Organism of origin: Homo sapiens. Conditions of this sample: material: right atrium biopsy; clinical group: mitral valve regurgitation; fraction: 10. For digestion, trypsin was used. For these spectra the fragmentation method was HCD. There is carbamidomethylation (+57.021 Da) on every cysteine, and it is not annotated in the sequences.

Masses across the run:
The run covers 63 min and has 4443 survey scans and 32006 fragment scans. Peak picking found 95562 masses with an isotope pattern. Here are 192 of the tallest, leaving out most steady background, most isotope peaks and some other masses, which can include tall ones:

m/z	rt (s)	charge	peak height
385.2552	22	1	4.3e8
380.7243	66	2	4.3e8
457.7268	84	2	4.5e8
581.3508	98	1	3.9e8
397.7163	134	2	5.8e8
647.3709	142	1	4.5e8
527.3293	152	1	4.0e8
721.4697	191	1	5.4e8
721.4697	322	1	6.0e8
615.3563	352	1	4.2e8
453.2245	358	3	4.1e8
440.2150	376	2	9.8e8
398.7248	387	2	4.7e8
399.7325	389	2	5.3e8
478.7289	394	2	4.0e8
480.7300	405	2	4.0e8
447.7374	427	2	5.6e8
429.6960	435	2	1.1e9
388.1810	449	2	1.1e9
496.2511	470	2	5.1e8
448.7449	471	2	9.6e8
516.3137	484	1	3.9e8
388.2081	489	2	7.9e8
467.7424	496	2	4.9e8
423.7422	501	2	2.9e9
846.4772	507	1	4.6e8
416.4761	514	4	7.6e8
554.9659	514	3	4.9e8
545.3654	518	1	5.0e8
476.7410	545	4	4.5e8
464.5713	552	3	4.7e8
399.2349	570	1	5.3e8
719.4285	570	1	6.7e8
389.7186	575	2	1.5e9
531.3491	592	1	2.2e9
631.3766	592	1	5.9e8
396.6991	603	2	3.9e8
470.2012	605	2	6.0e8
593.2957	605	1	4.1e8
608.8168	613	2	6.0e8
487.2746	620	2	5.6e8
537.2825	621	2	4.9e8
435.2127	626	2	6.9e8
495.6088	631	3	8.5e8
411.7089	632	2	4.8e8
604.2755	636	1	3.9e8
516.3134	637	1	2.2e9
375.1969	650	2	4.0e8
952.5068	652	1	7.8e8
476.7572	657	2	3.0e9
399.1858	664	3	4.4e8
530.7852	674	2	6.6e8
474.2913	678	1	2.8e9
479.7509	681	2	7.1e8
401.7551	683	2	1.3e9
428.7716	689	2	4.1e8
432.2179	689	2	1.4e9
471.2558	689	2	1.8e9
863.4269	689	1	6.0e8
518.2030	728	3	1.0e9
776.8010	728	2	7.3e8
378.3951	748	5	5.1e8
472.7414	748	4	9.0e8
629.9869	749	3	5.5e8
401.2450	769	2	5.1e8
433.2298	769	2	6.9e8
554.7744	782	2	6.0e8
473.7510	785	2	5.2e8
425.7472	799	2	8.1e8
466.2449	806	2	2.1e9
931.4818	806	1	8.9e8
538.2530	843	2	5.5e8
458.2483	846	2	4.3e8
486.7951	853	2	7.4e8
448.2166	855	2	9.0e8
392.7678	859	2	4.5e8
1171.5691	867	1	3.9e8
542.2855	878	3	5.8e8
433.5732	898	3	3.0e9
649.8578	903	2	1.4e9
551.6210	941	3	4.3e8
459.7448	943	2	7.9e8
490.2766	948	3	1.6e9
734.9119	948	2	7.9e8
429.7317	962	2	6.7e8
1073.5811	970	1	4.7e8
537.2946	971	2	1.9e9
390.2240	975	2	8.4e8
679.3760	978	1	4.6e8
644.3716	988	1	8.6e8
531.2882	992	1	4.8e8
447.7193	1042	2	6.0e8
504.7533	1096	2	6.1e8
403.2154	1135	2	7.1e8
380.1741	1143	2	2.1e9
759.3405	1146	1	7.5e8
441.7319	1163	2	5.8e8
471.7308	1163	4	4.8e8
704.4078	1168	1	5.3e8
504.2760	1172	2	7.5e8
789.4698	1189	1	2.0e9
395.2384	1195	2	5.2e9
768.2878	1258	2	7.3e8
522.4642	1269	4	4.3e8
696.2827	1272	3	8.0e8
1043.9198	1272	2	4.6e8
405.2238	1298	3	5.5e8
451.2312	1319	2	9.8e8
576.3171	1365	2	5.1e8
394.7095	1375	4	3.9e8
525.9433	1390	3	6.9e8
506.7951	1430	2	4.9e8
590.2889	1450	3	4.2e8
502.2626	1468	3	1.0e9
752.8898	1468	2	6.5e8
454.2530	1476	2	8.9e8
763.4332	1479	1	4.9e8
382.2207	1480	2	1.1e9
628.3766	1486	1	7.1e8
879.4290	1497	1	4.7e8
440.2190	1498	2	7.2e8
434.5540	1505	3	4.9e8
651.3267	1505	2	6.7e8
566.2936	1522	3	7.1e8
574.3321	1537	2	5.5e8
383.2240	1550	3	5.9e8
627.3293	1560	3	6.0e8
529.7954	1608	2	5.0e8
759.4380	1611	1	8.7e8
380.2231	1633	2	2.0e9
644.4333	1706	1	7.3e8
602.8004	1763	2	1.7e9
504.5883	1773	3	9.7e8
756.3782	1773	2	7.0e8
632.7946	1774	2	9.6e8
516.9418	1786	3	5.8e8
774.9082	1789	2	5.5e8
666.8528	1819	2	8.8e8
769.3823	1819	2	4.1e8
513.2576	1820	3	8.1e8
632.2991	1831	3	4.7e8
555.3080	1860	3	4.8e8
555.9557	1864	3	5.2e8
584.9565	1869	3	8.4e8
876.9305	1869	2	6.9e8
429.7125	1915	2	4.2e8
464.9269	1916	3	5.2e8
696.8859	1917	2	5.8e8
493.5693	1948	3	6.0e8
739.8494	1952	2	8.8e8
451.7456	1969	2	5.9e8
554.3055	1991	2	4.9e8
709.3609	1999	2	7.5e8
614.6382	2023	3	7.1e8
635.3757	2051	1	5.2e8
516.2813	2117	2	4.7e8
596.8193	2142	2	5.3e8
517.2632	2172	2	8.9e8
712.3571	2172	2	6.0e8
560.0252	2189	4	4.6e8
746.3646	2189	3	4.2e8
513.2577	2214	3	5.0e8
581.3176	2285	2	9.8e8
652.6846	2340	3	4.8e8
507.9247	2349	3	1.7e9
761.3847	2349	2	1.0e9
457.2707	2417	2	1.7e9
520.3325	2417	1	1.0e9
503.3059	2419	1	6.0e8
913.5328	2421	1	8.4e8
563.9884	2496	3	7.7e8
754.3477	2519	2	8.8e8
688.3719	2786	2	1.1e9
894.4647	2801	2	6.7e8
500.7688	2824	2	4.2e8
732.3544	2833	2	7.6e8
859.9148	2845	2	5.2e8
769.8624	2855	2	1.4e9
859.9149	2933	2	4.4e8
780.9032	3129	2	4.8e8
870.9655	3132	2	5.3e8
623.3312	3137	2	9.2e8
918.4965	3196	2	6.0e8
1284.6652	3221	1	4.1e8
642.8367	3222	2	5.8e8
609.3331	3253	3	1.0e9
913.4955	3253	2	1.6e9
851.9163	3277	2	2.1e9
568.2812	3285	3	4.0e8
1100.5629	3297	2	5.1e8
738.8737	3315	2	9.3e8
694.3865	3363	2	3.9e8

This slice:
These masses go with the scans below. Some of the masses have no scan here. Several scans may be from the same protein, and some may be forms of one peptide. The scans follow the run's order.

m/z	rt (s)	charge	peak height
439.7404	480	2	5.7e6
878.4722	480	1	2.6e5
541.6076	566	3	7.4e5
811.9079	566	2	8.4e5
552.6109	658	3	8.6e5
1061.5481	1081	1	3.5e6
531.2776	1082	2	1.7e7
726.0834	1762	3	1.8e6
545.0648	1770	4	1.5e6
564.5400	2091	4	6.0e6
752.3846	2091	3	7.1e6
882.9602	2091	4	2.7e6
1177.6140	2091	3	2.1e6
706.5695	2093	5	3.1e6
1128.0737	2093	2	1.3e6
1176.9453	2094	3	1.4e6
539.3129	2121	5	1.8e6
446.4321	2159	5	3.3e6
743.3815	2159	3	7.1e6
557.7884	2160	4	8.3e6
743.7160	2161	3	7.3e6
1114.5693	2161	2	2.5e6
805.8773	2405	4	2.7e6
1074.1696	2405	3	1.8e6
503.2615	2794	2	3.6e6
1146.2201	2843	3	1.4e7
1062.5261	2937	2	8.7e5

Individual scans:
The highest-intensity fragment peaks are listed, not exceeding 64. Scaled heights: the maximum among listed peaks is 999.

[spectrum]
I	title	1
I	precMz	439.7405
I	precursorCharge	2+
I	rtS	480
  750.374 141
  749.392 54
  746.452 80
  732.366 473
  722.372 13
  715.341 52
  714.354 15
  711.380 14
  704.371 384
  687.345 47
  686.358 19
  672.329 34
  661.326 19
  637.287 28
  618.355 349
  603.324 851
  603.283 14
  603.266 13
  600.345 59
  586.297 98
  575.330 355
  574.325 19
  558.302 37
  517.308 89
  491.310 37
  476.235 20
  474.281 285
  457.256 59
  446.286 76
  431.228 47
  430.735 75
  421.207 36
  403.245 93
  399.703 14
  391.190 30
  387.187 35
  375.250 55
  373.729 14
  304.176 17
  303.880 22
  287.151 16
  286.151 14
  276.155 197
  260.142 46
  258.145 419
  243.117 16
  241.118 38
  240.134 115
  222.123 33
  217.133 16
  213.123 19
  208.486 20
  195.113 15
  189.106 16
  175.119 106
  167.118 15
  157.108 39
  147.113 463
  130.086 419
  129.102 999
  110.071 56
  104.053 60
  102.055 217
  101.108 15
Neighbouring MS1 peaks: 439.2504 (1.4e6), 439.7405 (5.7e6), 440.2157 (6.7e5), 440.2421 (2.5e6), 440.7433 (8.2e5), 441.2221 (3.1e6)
Fragment assignments:
101.108	immonium K
102.055	immonium E
129.102	y1-18
130.086	y1-17
147.113	y1
258.145	y2-18
276.155	y2
287.151	b2-17
304.176	b2
375.250	a3
387.187	y3-18
403.245	b3
430.735	prec-18^2+
431.228	prec-17^2+
446.286	a4
457.256	b4-17
474.281	b4
476.235	y4
575.330	a5
586.297	b5-17
603.324	b5
704.371	a6
714.354	b6-18
715.341	b6-17
722.372	y6
732.366	b6
Likeliest peptide: RFVAEEK, 99%

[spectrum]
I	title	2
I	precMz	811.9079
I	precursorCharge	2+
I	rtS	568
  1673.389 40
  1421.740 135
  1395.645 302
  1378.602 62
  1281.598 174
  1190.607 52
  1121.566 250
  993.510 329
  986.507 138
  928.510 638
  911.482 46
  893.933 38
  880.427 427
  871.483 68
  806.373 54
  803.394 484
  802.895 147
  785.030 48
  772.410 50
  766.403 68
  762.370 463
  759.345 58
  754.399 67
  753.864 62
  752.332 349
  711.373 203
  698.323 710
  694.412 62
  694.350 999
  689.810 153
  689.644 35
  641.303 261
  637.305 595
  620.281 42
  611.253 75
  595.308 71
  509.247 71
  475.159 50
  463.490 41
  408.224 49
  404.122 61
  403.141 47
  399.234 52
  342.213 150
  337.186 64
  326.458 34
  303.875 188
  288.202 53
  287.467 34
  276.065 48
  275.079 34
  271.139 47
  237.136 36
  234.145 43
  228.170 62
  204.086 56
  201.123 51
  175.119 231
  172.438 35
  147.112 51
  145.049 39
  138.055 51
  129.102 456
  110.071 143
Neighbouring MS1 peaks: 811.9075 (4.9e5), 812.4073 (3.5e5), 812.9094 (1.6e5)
Fragment assignments:
175.119	y1
228.170	b2
275.079	internal NC
342.213	b3
403.141	internal NCQ
509.247	y4
620.281	y5-17
637.305	y5
641.303	y10^2+
689.810	y11-17^2+
698.323	y11^2+
752.332	y6
753.864	y12-17^2+
762.370	y12^2+
802.895	prec-18^2+
803.394	prec-17^2+
871.483	b7
880.427	y7
986.507	b8
993.510	y8
1121.566	y9
1281.598	y10
1395.645	y11
Likeliest peptide: VKNCQLKDQGNYR, 99%

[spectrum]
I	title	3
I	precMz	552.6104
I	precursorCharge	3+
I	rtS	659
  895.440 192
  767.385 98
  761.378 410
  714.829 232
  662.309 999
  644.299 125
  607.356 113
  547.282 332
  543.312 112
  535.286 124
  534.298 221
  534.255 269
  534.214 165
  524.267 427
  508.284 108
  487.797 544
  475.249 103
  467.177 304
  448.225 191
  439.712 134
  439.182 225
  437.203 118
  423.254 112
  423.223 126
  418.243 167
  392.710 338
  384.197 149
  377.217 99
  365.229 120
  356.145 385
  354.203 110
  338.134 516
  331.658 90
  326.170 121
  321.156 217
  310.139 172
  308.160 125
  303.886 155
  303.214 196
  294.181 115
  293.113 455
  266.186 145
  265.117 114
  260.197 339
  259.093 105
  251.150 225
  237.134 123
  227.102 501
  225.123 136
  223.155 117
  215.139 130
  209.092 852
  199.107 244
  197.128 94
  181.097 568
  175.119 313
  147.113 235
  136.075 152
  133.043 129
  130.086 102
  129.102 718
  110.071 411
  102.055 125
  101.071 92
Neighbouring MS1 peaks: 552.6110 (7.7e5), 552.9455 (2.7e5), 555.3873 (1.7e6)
Fragment assignments:
101.071	immonium Q
102.055	immonium E
110.071	immonium H
129.102	y1-18
130.086	y1-17
133.043	immonium C(cam)
147.113	y1
303.214	y2
331.658	y5^2+
365.229	b3
384.197	b6^2+
418.243	y3
439.712	b7-17^2+
448.225	b7^2+
547.282	y4
607.356	b5
644.299	y5-18
662.309	y5
714.829	y11^2+
761.378	y6
767.385	b6
895.440	b7
Likeliest peptide: KVHLECQVDEDRK, 99%

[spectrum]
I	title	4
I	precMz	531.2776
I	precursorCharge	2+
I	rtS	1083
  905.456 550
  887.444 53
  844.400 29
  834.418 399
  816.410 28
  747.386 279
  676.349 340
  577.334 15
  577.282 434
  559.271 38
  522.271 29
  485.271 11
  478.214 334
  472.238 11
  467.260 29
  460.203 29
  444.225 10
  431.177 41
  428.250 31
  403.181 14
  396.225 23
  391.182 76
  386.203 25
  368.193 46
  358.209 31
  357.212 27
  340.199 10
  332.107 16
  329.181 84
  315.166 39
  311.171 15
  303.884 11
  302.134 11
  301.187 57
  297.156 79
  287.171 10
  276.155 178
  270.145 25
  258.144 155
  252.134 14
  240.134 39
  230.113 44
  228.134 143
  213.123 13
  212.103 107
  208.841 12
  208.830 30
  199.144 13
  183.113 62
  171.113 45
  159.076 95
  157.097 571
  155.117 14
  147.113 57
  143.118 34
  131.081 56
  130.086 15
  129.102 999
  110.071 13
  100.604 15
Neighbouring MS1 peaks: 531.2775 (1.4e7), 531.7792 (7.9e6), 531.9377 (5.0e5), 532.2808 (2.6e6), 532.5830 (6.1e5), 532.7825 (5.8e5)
Fragment assignments:
129.102	a2
130.086	y1-17
131.081	internal AS-28
143.118	internal VA-28
147.113	y1
157.097	b2
159.076	internal AS
171.113	internal VA
199.144	internal VV
212.103	internal ASA-18
228.134	b3
230.113	internal ASA
258.144	y2-18
276.155	y2
287.171	a4
297.156	b4-18
302.134	internal VSD
315.166	b4
329.181	internal VASA
332.107	internal SDE
357.212	internal SAVV
358.209	a5
368.193	b5-18
386.203	b5
391.182	y3
431.177	internal VSDE
444.225	y9-18^2+
460.203	y4-18
467.260	b6-18
478.214	y4
485.271	b6
522.271	prec-18^2+
559.271	y5-18
577.282	y5
676.349	y6
747.386	y7
816.410	y8-18
834.418	y8
887.444	y9-18
905.456	y9
Likeliest peptide: GVASAVVSDEK, 99%

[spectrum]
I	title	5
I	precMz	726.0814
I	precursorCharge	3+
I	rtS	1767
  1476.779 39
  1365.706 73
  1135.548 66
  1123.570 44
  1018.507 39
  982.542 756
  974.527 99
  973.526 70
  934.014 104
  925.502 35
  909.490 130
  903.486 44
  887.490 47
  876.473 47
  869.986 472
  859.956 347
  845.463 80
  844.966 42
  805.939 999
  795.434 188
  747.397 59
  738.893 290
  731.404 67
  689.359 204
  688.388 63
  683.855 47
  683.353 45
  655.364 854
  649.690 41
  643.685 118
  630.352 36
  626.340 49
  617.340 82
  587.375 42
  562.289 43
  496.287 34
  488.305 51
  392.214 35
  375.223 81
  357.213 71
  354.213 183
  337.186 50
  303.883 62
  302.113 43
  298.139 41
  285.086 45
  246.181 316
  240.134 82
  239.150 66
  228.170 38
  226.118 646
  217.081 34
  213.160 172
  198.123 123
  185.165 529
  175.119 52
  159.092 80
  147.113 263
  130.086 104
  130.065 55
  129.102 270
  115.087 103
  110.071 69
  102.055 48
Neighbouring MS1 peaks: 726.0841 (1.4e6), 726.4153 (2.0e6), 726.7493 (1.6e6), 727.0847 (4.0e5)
Fragment assignments:
102.055	immonium E
129.102	y1-18
130.086	y1-17
147.113	y1
185.165	a2
198.123	internal PQ-28
213.160	b2
226.118	internal PQ
228.170	y2-18
246.181	y2
354.213	internal PQK
357.213	y3-18
375.223	y3
488.305	y4
587.375	y5
655.364	y17^3+
688.388	y18^3+
795.434	b14^2+
805.939	y14^2+
844.966	b15^2+
845.463	y7
869.986	y15^2+
925.502	y16-17^2+
934.014	y16^2+
973.526	y8
982.542	y17^2+
Likeliest peptide: IVPQKPSRTPVQEEVIEVK, 99%

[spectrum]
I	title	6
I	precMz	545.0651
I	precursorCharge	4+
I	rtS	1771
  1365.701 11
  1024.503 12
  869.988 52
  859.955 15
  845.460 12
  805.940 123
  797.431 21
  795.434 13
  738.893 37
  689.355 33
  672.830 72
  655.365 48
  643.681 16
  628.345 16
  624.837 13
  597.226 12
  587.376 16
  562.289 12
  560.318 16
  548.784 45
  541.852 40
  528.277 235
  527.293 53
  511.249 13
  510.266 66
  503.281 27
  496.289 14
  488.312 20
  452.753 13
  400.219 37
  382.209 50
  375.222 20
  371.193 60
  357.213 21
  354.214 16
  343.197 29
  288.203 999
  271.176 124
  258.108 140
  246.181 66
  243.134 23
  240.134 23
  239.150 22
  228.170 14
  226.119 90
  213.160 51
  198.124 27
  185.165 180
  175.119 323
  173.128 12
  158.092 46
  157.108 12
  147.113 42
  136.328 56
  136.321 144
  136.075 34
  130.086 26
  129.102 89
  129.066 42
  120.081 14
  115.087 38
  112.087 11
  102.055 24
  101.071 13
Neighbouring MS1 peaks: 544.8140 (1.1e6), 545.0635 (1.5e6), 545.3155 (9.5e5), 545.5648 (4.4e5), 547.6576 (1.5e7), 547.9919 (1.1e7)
Fragment assignments:
101.071	immonium Q
102.055	immonium E
112.087	immonium R-17
129.102	y1-18
130.086	y1-17
147.113	y1
185.165	a2
213.160	b2
228.170	y2-18
246.181	y2
354.214	internal PQK
357.213	y3-18
375.222	y3
488.312	y4
587.376	y5
655.365	y17^3+
795.434	b14^2+
797.431	y14-17^2+
805.940	y14^2+
845.460	y7
869.988	y15^2+
Likeliest peptide: IVPQKPSRTPVQEEVIEVK with an M+1 precursor, 99%

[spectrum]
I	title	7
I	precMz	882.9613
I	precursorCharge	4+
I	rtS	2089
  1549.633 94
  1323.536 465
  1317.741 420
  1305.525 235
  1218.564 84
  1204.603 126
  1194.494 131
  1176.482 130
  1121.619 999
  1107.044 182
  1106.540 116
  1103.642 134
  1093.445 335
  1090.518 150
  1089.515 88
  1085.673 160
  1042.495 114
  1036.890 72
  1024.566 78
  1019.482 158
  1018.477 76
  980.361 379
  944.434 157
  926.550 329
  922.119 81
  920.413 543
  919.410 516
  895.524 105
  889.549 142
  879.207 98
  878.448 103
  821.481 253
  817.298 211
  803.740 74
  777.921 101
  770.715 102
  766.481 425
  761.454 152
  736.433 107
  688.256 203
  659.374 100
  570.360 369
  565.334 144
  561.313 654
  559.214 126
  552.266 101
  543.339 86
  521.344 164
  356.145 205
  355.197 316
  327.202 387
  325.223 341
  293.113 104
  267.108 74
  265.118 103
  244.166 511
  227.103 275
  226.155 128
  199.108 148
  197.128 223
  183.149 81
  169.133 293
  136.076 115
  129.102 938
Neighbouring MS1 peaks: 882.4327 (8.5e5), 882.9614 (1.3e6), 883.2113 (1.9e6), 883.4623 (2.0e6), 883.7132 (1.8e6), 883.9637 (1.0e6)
Fragment assignments:
129.102	y1-18
136.076	immonium Y
169.133	internal PV-28
197.128	internal PV
199.108	internal PT
226.155	y2-18
227.103	internal EP
244.166	y2
265.118	a2
267.108	internal EH
293.113	b2
325.223	internal PVK
327.202	internal PTK
355.197	internal PEK
356.145	internal EPE
521.344	internal PVKPV
552.266	internal PVPEE
559.214	b4
561.313	y10^2+
565.334	internal PEKPI
570.360	y5
659.374	y12^2+
688.256	b5
766.481	y7
817.298	b6
821.481	y15^2+
878.448	prec-18^4+
895.524	y8
926.550	y17^2+
944.434	b15^2+
980.361	b7
1024.566	y9
1042.495	b17^2+
1093.445	b8
1103.642	y20^2+
1106.540	b18^2+
1107.044	b18^2+ isotope
1121.619	y10
1176.482	b9-18
1194.494	b9
1204.603	b20^2+
1305.525	b10-18
1317.741	y12
1323.536	b10
1549.633	b12
Likeliest peptide: YEEHEEYITEPEKPIPVKPVPEEPVPTKPK, 99%

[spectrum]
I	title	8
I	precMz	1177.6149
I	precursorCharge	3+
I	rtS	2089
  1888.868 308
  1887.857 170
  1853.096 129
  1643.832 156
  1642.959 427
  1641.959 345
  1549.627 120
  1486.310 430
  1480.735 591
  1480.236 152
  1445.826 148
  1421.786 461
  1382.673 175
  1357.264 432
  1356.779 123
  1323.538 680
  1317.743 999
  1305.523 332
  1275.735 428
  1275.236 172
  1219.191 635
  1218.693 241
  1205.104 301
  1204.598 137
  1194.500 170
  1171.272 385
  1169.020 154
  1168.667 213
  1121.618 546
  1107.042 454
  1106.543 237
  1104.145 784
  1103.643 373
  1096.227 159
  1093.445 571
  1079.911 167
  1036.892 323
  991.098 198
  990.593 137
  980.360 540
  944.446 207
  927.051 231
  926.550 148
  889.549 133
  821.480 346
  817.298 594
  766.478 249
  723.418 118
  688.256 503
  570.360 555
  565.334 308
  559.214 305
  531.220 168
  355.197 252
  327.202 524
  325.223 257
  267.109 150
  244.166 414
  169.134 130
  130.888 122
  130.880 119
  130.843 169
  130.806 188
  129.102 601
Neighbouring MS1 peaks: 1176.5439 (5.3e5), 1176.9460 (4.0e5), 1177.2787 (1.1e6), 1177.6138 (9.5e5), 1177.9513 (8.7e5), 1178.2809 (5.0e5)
Fragment assignments:
129.102	y1-18
244.166	y2
267.109	internal EH
325.223	internal PVK
327.202	internal PTK
355.197	internal PEK
531.220	a4
559.214	b4
565.334	internal PEKPI
570.360	y5
688.256	b5
723.418	y13^2+
766.478	y7
817.298	b6
821.480	y15^2+
926.550	y17^2+
927.051	y17^2+ isotope
944.446	b15^2+
980.360	b7
990.593	y18^2+
991.098	y18^2+ isotope
1093.445	b8
1103.643	y20^2+
1104.145	y20^2+ isotope
1106.543	b18^2+
1107.042	b18^2+ isotope
1121.618	y10
1171.272	prec-17^3+
1194.500	b9
1204.598	b20^2+
1205.104	b20^2+ isotope
1218.693	y22^2+
1219.191	y22^2+ isotope
1275.236	y23^2+
1275.735	y23^2+ isotope
1305.523	b10-18
1317.743	y12
1323.538	b10
1356.779	y24^2+
1445.826	y13
1480.236	b25^2+
1480.735	b25^2+ isotope
1549.627	b12
1641.959	y15
1642.959	y15 isotope
1887.857	b15
1888.868	b15 isotope
Likeliest peptide: YEEHEEYITEPEKPIPVKPVPEEPVPTKPK with an M+2 precursor, 99%

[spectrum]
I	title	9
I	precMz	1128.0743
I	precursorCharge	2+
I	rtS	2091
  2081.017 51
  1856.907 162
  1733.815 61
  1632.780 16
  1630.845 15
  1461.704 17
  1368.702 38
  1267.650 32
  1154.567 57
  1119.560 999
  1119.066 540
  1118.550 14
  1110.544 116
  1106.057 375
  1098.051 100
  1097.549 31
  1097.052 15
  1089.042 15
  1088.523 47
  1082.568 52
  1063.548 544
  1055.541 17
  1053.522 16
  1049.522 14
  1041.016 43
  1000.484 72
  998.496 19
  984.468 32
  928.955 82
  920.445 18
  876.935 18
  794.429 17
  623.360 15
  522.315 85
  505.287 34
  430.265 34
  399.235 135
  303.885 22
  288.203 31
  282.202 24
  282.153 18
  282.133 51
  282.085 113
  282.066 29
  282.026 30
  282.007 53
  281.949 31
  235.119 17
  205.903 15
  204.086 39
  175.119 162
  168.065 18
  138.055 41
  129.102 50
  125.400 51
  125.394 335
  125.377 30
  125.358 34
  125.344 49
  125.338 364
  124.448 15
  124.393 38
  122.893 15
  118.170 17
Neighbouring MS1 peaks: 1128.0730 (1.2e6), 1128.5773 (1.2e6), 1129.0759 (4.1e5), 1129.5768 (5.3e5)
Fragment assignments:
175.119	y1
235.119	internal PH
288.203	y2
399.235	b3
505.287	y4-17
522.315	y4
623.360	y5
794.429	y7
920.445	y17-17^2+
928.955	y17^2+
984.468	b18^2+
998.496	y18-17^2+
1041.016	b19^2+
1053.522	y9
1063.548	y19^2+
1119.066	prec-18^2+
1119.560	prec-17^2+
1154.567	y10
1267.650	y11
1368.702	y12
1461.704	b13
1632.780	b15
1733.815	b16
1856.907	y17
2081.017	b19
Likeliest peptide: EIRPGGNYTITCVGNTPHLR, 99%

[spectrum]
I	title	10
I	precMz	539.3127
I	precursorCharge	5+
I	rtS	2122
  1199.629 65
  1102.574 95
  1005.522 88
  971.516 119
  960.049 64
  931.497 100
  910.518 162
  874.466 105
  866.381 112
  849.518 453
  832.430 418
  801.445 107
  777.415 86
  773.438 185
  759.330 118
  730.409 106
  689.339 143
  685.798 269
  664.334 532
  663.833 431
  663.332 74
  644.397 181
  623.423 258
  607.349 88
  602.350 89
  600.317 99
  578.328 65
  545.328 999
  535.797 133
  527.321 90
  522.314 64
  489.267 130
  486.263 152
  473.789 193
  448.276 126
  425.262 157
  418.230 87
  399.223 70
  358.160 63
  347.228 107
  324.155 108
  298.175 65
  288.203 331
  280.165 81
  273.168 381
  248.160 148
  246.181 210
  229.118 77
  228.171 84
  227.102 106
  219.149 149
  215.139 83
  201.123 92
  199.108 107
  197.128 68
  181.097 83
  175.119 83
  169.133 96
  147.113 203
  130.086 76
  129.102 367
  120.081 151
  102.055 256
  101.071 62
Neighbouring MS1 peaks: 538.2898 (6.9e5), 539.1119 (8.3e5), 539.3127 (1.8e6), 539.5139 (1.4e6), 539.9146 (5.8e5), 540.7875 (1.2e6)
Fragment assignments:
102.055	immonium E
129.102	y1-18
130.086	y1-17
147.113	y1
228.171	b2
248.160	y2
273.168	y5^2+
280.165	internal VPT-18
298.175	internal VPT
324.155	internal PEP
347.228	y3
358.160	internal VEE
399.223	internal PTVT
425.262	b8^2+
448.276	y4
473.789	b9^2+
522.314	b10^2+
527.321	y5-18
545.328	y5
607.349	b17^3+
623.423	b6
644.397	y6
773.438	y7
849.518	b8
910.518	b17^2+
960.049	b18^2+
Likeliest peptide: VKKPAVPEPPPPKPVEEVEVPTVTK with an M+1 precursor, 99%

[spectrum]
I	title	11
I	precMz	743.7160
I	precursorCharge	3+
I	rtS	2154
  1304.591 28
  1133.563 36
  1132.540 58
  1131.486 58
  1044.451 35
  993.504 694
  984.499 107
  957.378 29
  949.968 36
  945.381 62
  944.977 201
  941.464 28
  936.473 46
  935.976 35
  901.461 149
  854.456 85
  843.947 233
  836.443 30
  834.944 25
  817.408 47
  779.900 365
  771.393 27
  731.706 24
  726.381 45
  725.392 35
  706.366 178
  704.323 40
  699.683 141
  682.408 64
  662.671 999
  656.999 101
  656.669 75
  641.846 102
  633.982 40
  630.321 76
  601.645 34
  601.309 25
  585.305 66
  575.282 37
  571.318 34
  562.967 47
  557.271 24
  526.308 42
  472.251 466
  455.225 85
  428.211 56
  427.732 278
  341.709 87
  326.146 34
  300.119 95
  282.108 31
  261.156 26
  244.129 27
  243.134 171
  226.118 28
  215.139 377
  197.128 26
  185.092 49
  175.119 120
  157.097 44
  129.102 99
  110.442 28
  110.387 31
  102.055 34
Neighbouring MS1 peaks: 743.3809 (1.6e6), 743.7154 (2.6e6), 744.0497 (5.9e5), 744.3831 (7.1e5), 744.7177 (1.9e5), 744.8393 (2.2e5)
Fragment assignments:
102.055	immonium E
157.097	internal PS-28
175.119	y1
185.092	internal PS
215.139	a2
243.134	b2
244.129	internal DK
282.108	internal PSD-18
300.119	internal PSD
341.709	y5^2+
427.732	y7^2+
428.211	internal PSDK
526.308	y4
575.282	internal PSDKF
585.305	y10^2+
630.321	y16^3+
641.846	y11^2+
662.671	y17^3+
682.408	y5
704.323	internal PSDKFE
706.366	y12^2+
771.393	y13-17^2+
779.900	y13^2+
817.408	b7
834.944	y14-18^2+
836.443	y7-18
843.947	y14^2+
854.456	y7
901.461	y15^2+
935.976	y16-18^2+
936.473	y16-18^2+ isotope
944.977	y16^2+
984.499	y17-18^2+
993.504	y17^2+
Likeliest peptide: LEPSDKFEISIDGDRHTLR with an M+1 precursor, 99%

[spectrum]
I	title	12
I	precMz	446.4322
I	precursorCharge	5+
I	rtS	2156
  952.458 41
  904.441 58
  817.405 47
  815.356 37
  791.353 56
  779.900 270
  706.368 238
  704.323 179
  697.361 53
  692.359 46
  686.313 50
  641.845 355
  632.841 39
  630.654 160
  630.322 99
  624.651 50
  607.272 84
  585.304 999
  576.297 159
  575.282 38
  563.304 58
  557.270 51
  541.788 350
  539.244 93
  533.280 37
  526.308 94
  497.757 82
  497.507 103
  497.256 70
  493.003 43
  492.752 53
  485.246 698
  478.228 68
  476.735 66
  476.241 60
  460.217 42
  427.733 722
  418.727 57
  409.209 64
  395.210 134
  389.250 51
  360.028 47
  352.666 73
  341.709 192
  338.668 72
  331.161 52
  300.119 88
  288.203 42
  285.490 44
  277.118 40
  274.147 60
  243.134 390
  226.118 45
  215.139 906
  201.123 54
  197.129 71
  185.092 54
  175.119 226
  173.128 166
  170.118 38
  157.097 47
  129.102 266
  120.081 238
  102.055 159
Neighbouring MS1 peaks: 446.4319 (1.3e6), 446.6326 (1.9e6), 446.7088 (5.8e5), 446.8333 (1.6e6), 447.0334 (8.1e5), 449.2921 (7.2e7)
Fragment assignments:
102.055	immonium E
120.081	immonium F
157.097	internal PS-28
173.128	internal IS-28
175.119	y1
185.092	internal PS
201.123	internal IS
215.139	a2
243.134	b2
277.118	internal FE
285.490	y7^3+
288.203	y2
300.119	internal PSD
331.161	internal SDK
341.709	y5^2+
389.250	y3
409.209	b7^2+
418.727	y7-18^2+
427.733	y7^2+
476.241	y8-18^2+
476.735	y8-17^2+
478.228	internal SDKF
485.246	y8^2+
526.308	y4
533.280	y9-17^2+
541.788	y9^2+
575.282	internal PSDKF
576.297	y10-18^2+
585.304	y10^2+
632.841	y11-18^2+
641.845	y11^2+
697.361	y12-18^2+
704.323	internal PSDKFE
706.368	y12^2+
779.900	y13^2+
817.405	b7
952.458	y8-17
Likeliest peptide: LEPSDKFEISIDGDRHTLR, 99%

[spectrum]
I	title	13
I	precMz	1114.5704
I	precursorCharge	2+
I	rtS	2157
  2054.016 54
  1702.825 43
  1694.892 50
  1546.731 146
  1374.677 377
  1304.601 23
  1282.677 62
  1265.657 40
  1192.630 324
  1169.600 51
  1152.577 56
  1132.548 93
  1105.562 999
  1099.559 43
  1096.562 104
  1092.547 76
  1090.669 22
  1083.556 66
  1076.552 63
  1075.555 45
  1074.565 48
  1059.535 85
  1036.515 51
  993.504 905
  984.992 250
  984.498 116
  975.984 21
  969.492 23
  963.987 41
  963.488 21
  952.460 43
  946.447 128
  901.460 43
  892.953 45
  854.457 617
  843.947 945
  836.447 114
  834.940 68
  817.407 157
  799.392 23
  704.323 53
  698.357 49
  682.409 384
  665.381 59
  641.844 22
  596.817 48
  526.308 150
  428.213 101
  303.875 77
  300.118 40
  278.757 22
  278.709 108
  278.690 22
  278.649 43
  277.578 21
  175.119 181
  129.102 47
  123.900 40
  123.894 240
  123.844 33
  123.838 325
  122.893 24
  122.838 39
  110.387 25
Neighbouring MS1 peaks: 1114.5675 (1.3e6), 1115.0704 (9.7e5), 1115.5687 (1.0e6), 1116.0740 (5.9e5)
The same neutral mass as scan 12, in a different charge state and at about the same time. Recurring here: that scan's b7, y1, y4 and y11^2+.
Fragment assignments:
175.119	y1
300.118	internal PSD
428.213	internal PSDK
526.308	y4
641.844	y11^2+
665.381	y5-17
682.409	y5
704.323	internal PSDKFE
799.392	b7-18
817.407	b7
834.940	y14-18^2+
836.447	y7-18
843.947	y14^2+
854.457	y7
892.953	y15-17^2+
901.460	y15^2+
946.447	b8
952.460	y8-17
969.492	y8
984.498	y17-18^2+
984.992	y17-17^2+
993.504	y17^2+
1059.535	b9
1105.562	prec-18^2+
1152.577	y10-17
1169.600	y10
1265.657	y11-17
1282.677	y11
1374.677	b12
1546.731	b14
1702.825	b15
2054.016	b18
Likeliest peptide: LEPSDKFEISIDGDRHTLR, 99%

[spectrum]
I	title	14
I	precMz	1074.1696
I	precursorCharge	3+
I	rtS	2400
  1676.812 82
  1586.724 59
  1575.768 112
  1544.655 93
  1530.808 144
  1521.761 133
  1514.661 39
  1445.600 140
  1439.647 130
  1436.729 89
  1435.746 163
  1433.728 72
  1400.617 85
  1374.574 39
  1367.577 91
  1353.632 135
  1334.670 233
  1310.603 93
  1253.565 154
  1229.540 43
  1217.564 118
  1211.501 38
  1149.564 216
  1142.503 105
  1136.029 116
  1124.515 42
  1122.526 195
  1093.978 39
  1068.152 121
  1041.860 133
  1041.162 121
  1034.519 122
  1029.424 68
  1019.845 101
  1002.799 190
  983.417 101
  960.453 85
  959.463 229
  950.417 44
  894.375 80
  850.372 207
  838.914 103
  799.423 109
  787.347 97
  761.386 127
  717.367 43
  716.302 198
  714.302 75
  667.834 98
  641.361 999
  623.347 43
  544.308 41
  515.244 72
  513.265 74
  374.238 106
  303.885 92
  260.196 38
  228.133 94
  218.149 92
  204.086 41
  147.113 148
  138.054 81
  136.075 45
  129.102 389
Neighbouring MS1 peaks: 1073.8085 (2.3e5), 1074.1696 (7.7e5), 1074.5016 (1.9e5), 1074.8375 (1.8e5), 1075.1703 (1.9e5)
Fragment assignments:
129.102	y1-18
136.075	immonium Y
147.113	y1
260.196	y2
374.238	y3
515.244	b5
667.834	y12^2+
714.302	b13-18^2+
717.367	y13^2+
787.347	b8
838.914	y15^2+
894.375	b16^2+
950.417	b9
1002.799	y27^3+
1034.519	y9
1068.152	prec-18^3+
1093.978	b20^2+
1136.029	y20^2+
1149.564	y10
1211.501	b11
1217.564	y21^2+
1334.670	y12
1353.632	y24^2+
1367.577	b25^2+
1374.574	b12
1433.728	y13
1439.647	y26^2+
1445.600	b13
1544.655	b14
1676.812	y15
Likeliest peptide: VDKGDSGQYTCYAVNEVGKDSCTAQLNIK, 99%

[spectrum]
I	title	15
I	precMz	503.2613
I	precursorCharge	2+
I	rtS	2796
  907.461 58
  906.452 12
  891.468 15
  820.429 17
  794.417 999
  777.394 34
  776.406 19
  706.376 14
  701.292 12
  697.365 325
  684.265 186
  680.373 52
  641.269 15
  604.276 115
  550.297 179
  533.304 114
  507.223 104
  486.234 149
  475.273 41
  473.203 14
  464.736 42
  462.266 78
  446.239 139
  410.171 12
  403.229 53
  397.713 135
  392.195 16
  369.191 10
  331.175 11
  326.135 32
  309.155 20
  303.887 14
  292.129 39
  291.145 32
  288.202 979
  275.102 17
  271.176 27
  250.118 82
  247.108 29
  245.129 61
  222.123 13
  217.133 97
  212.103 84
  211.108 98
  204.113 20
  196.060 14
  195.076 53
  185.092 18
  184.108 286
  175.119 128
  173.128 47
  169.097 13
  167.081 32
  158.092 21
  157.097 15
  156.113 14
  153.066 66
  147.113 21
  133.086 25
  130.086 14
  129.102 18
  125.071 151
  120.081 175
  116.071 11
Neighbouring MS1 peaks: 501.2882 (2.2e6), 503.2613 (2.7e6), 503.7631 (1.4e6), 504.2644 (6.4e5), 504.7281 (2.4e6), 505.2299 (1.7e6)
Fragment assignments:
120.081	immonium F
158.092	y1-17
175.119	y1
184.108	a2
195.076	b2-17
212.103	b2
217.133	internal PF-28
245.129	internal PF
271.176	y2-17
288.202	y2
291.145	b3-18
292.129	b3-17
309.155	b3
392.195	internal PFF
397.713	y6^2+
403.229	y3
410.171	internal FFD
446.239	y7^2+
507.223	internal PFFD
550.297	y4
604.276	internal PPFFD
697.365	y5
701.292	b6-17
776.406	y6-18
777.394	y6-17
794.417	y6
891.468	y7
Likeliest peptide: NPPFFDIR, 99%

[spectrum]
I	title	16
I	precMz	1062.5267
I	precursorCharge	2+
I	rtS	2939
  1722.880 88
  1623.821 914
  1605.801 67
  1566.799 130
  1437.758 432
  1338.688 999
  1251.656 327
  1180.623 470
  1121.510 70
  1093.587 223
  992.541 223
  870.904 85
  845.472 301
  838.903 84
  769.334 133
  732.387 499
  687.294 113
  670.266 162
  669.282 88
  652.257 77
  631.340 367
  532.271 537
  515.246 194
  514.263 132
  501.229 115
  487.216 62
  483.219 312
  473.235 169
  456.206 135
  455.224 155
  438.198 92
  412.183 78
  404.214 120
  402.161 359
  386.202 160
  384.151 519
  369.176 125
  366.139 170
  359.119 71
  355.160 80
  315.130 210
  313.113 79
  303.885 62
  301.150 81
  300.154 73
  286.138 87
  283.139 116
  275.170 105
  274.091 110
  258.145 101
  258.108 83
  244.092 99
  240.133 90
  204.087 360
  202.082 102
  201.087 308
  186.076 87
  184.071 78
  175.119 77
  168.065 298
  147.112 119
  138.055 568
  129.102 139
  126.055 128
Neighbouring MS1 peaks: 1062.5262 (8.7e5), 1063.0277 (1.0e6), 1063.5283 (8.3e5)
Fragment assignments:
129.102	y1-18
147.112	y1
184.071	internal NS-18
201.087	b2
202.082	internal NS
244.092	internal EN
258.108	internal QE
258.145	y2-17
275.170	y2
283.139	internal NSV-18
286.138	internal VGE
301.150	internal NSV
315.130	b3
384.151	b4-18
386.202	y3-18
402.161	b4
404.214	y3
473.235	a5
483.219	b5-18
501.229	b5
514.263	y4-18
515.246	y4-17
532.271	y4
631.340	y5
669.282	b7-18
670.266	b7-17
687.294	b7
732.387	y6
769.334	b8-17
845.472	y7
992.541	y8
1093.587	y9
1180.623	y10
1251.656	y11
1338.688	y12
1437.758	y13
1566.799	y14
1605.801	y15-18
1623.821	y15
1722.880	y16
Likeliest peptide: AENSVGEVSASTFLTVQEQK, 99%

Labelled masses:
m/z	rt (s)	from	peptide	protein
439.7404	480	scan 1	RFVAEEK	TTN
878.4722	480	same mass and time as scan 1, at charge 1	RFVAEEK	TTN
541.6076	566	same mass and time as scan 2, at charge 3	VKNCQLKDQGNYR	TTN
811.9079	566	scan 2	VKNCQLKDQGNYR	TTN
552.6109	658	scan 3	KVHLECQVDEDRK	TTN
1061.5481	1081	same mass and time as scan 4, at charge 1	GVASAVVSDEK	TTN
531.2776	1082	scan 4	GVASAVVSDEK	TTN
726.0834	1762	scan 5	IVPQKPSRTPVQEEVIEVK	TTN
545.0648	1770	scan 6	IVPQKPSRTPVQEEVIEVK with an M+1 precursor	TTN
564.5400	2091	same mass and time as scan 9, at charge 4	EIRPGGNYTITCVGNTPHLR	TTN
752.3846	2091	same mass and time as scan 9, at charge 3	EIRPGGNYTITCVGNTPHLR	TTN
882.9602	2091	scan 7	YEEHEEYITEPEKPIPVKPVPEEPVPTKPK	TTN
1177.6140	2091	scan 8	YEEHEEYITEPEKPIPVKPVPEEPVPTKPK with an M+2 precursor	TTN
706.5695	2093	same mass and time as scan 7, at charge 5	YEEHEEYITEPEKPIPVKPVPEEPVPTKPK	TTN
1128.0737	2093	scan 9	EIRPGGNYTITCVGNTPHLR	TTN
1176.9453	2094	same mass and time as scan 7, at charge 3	YEEHEEYITEPEKPIPVKPVPEEPVPTKPK	TTN
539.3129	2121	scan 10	VKKPAVPEPPPPKPVEEVEVPTVTK with an M+1 precursor	TTN
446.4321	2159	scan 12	LEPSDKFEISIDGDRHTLR	TTN
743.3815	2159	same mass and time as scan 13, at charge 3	LEPSDKFEISIDGDRHTLR	TTN
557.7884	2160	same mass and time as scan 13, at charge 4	LEPSDKFEISIDGDRHTLR	TTN
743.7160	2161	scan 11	LEPSDKFEISIDGDRHTLR with an M+1 precursor	TTN
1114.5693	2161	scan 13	LEPSDKFEISIDGDRHTLR	TTN
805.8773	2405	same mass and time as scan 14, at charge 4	VDKGDSGQYTCYAVNEVGKDSCTAQLNIK	TTN
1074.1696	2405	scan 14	VDKGDSGQYTCYAVNEVGKDSCTAQLNIK	TTN
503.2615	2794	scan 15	NPPFFDIR	TTN
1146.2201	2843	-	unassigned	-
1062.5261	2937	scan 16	AENSVGEVSASTFLTVQEQK	TTN

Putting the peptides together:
- Scans 1, 2, 3, 4, 5, 6, 7, 8, 9, 10, 11, 12, 13, 14, 15 and 16: 12 peptides of Titin (TTN, Q8WZ42). These scans cover residues 4238-4248, 4587-4599, 7237-7256, 8962-8981, 9078-9085, 9142-9170, 9624-9655, 10140-10158, 10394-10400, 10706-10735 and 11899-11923 of its 34350 residues.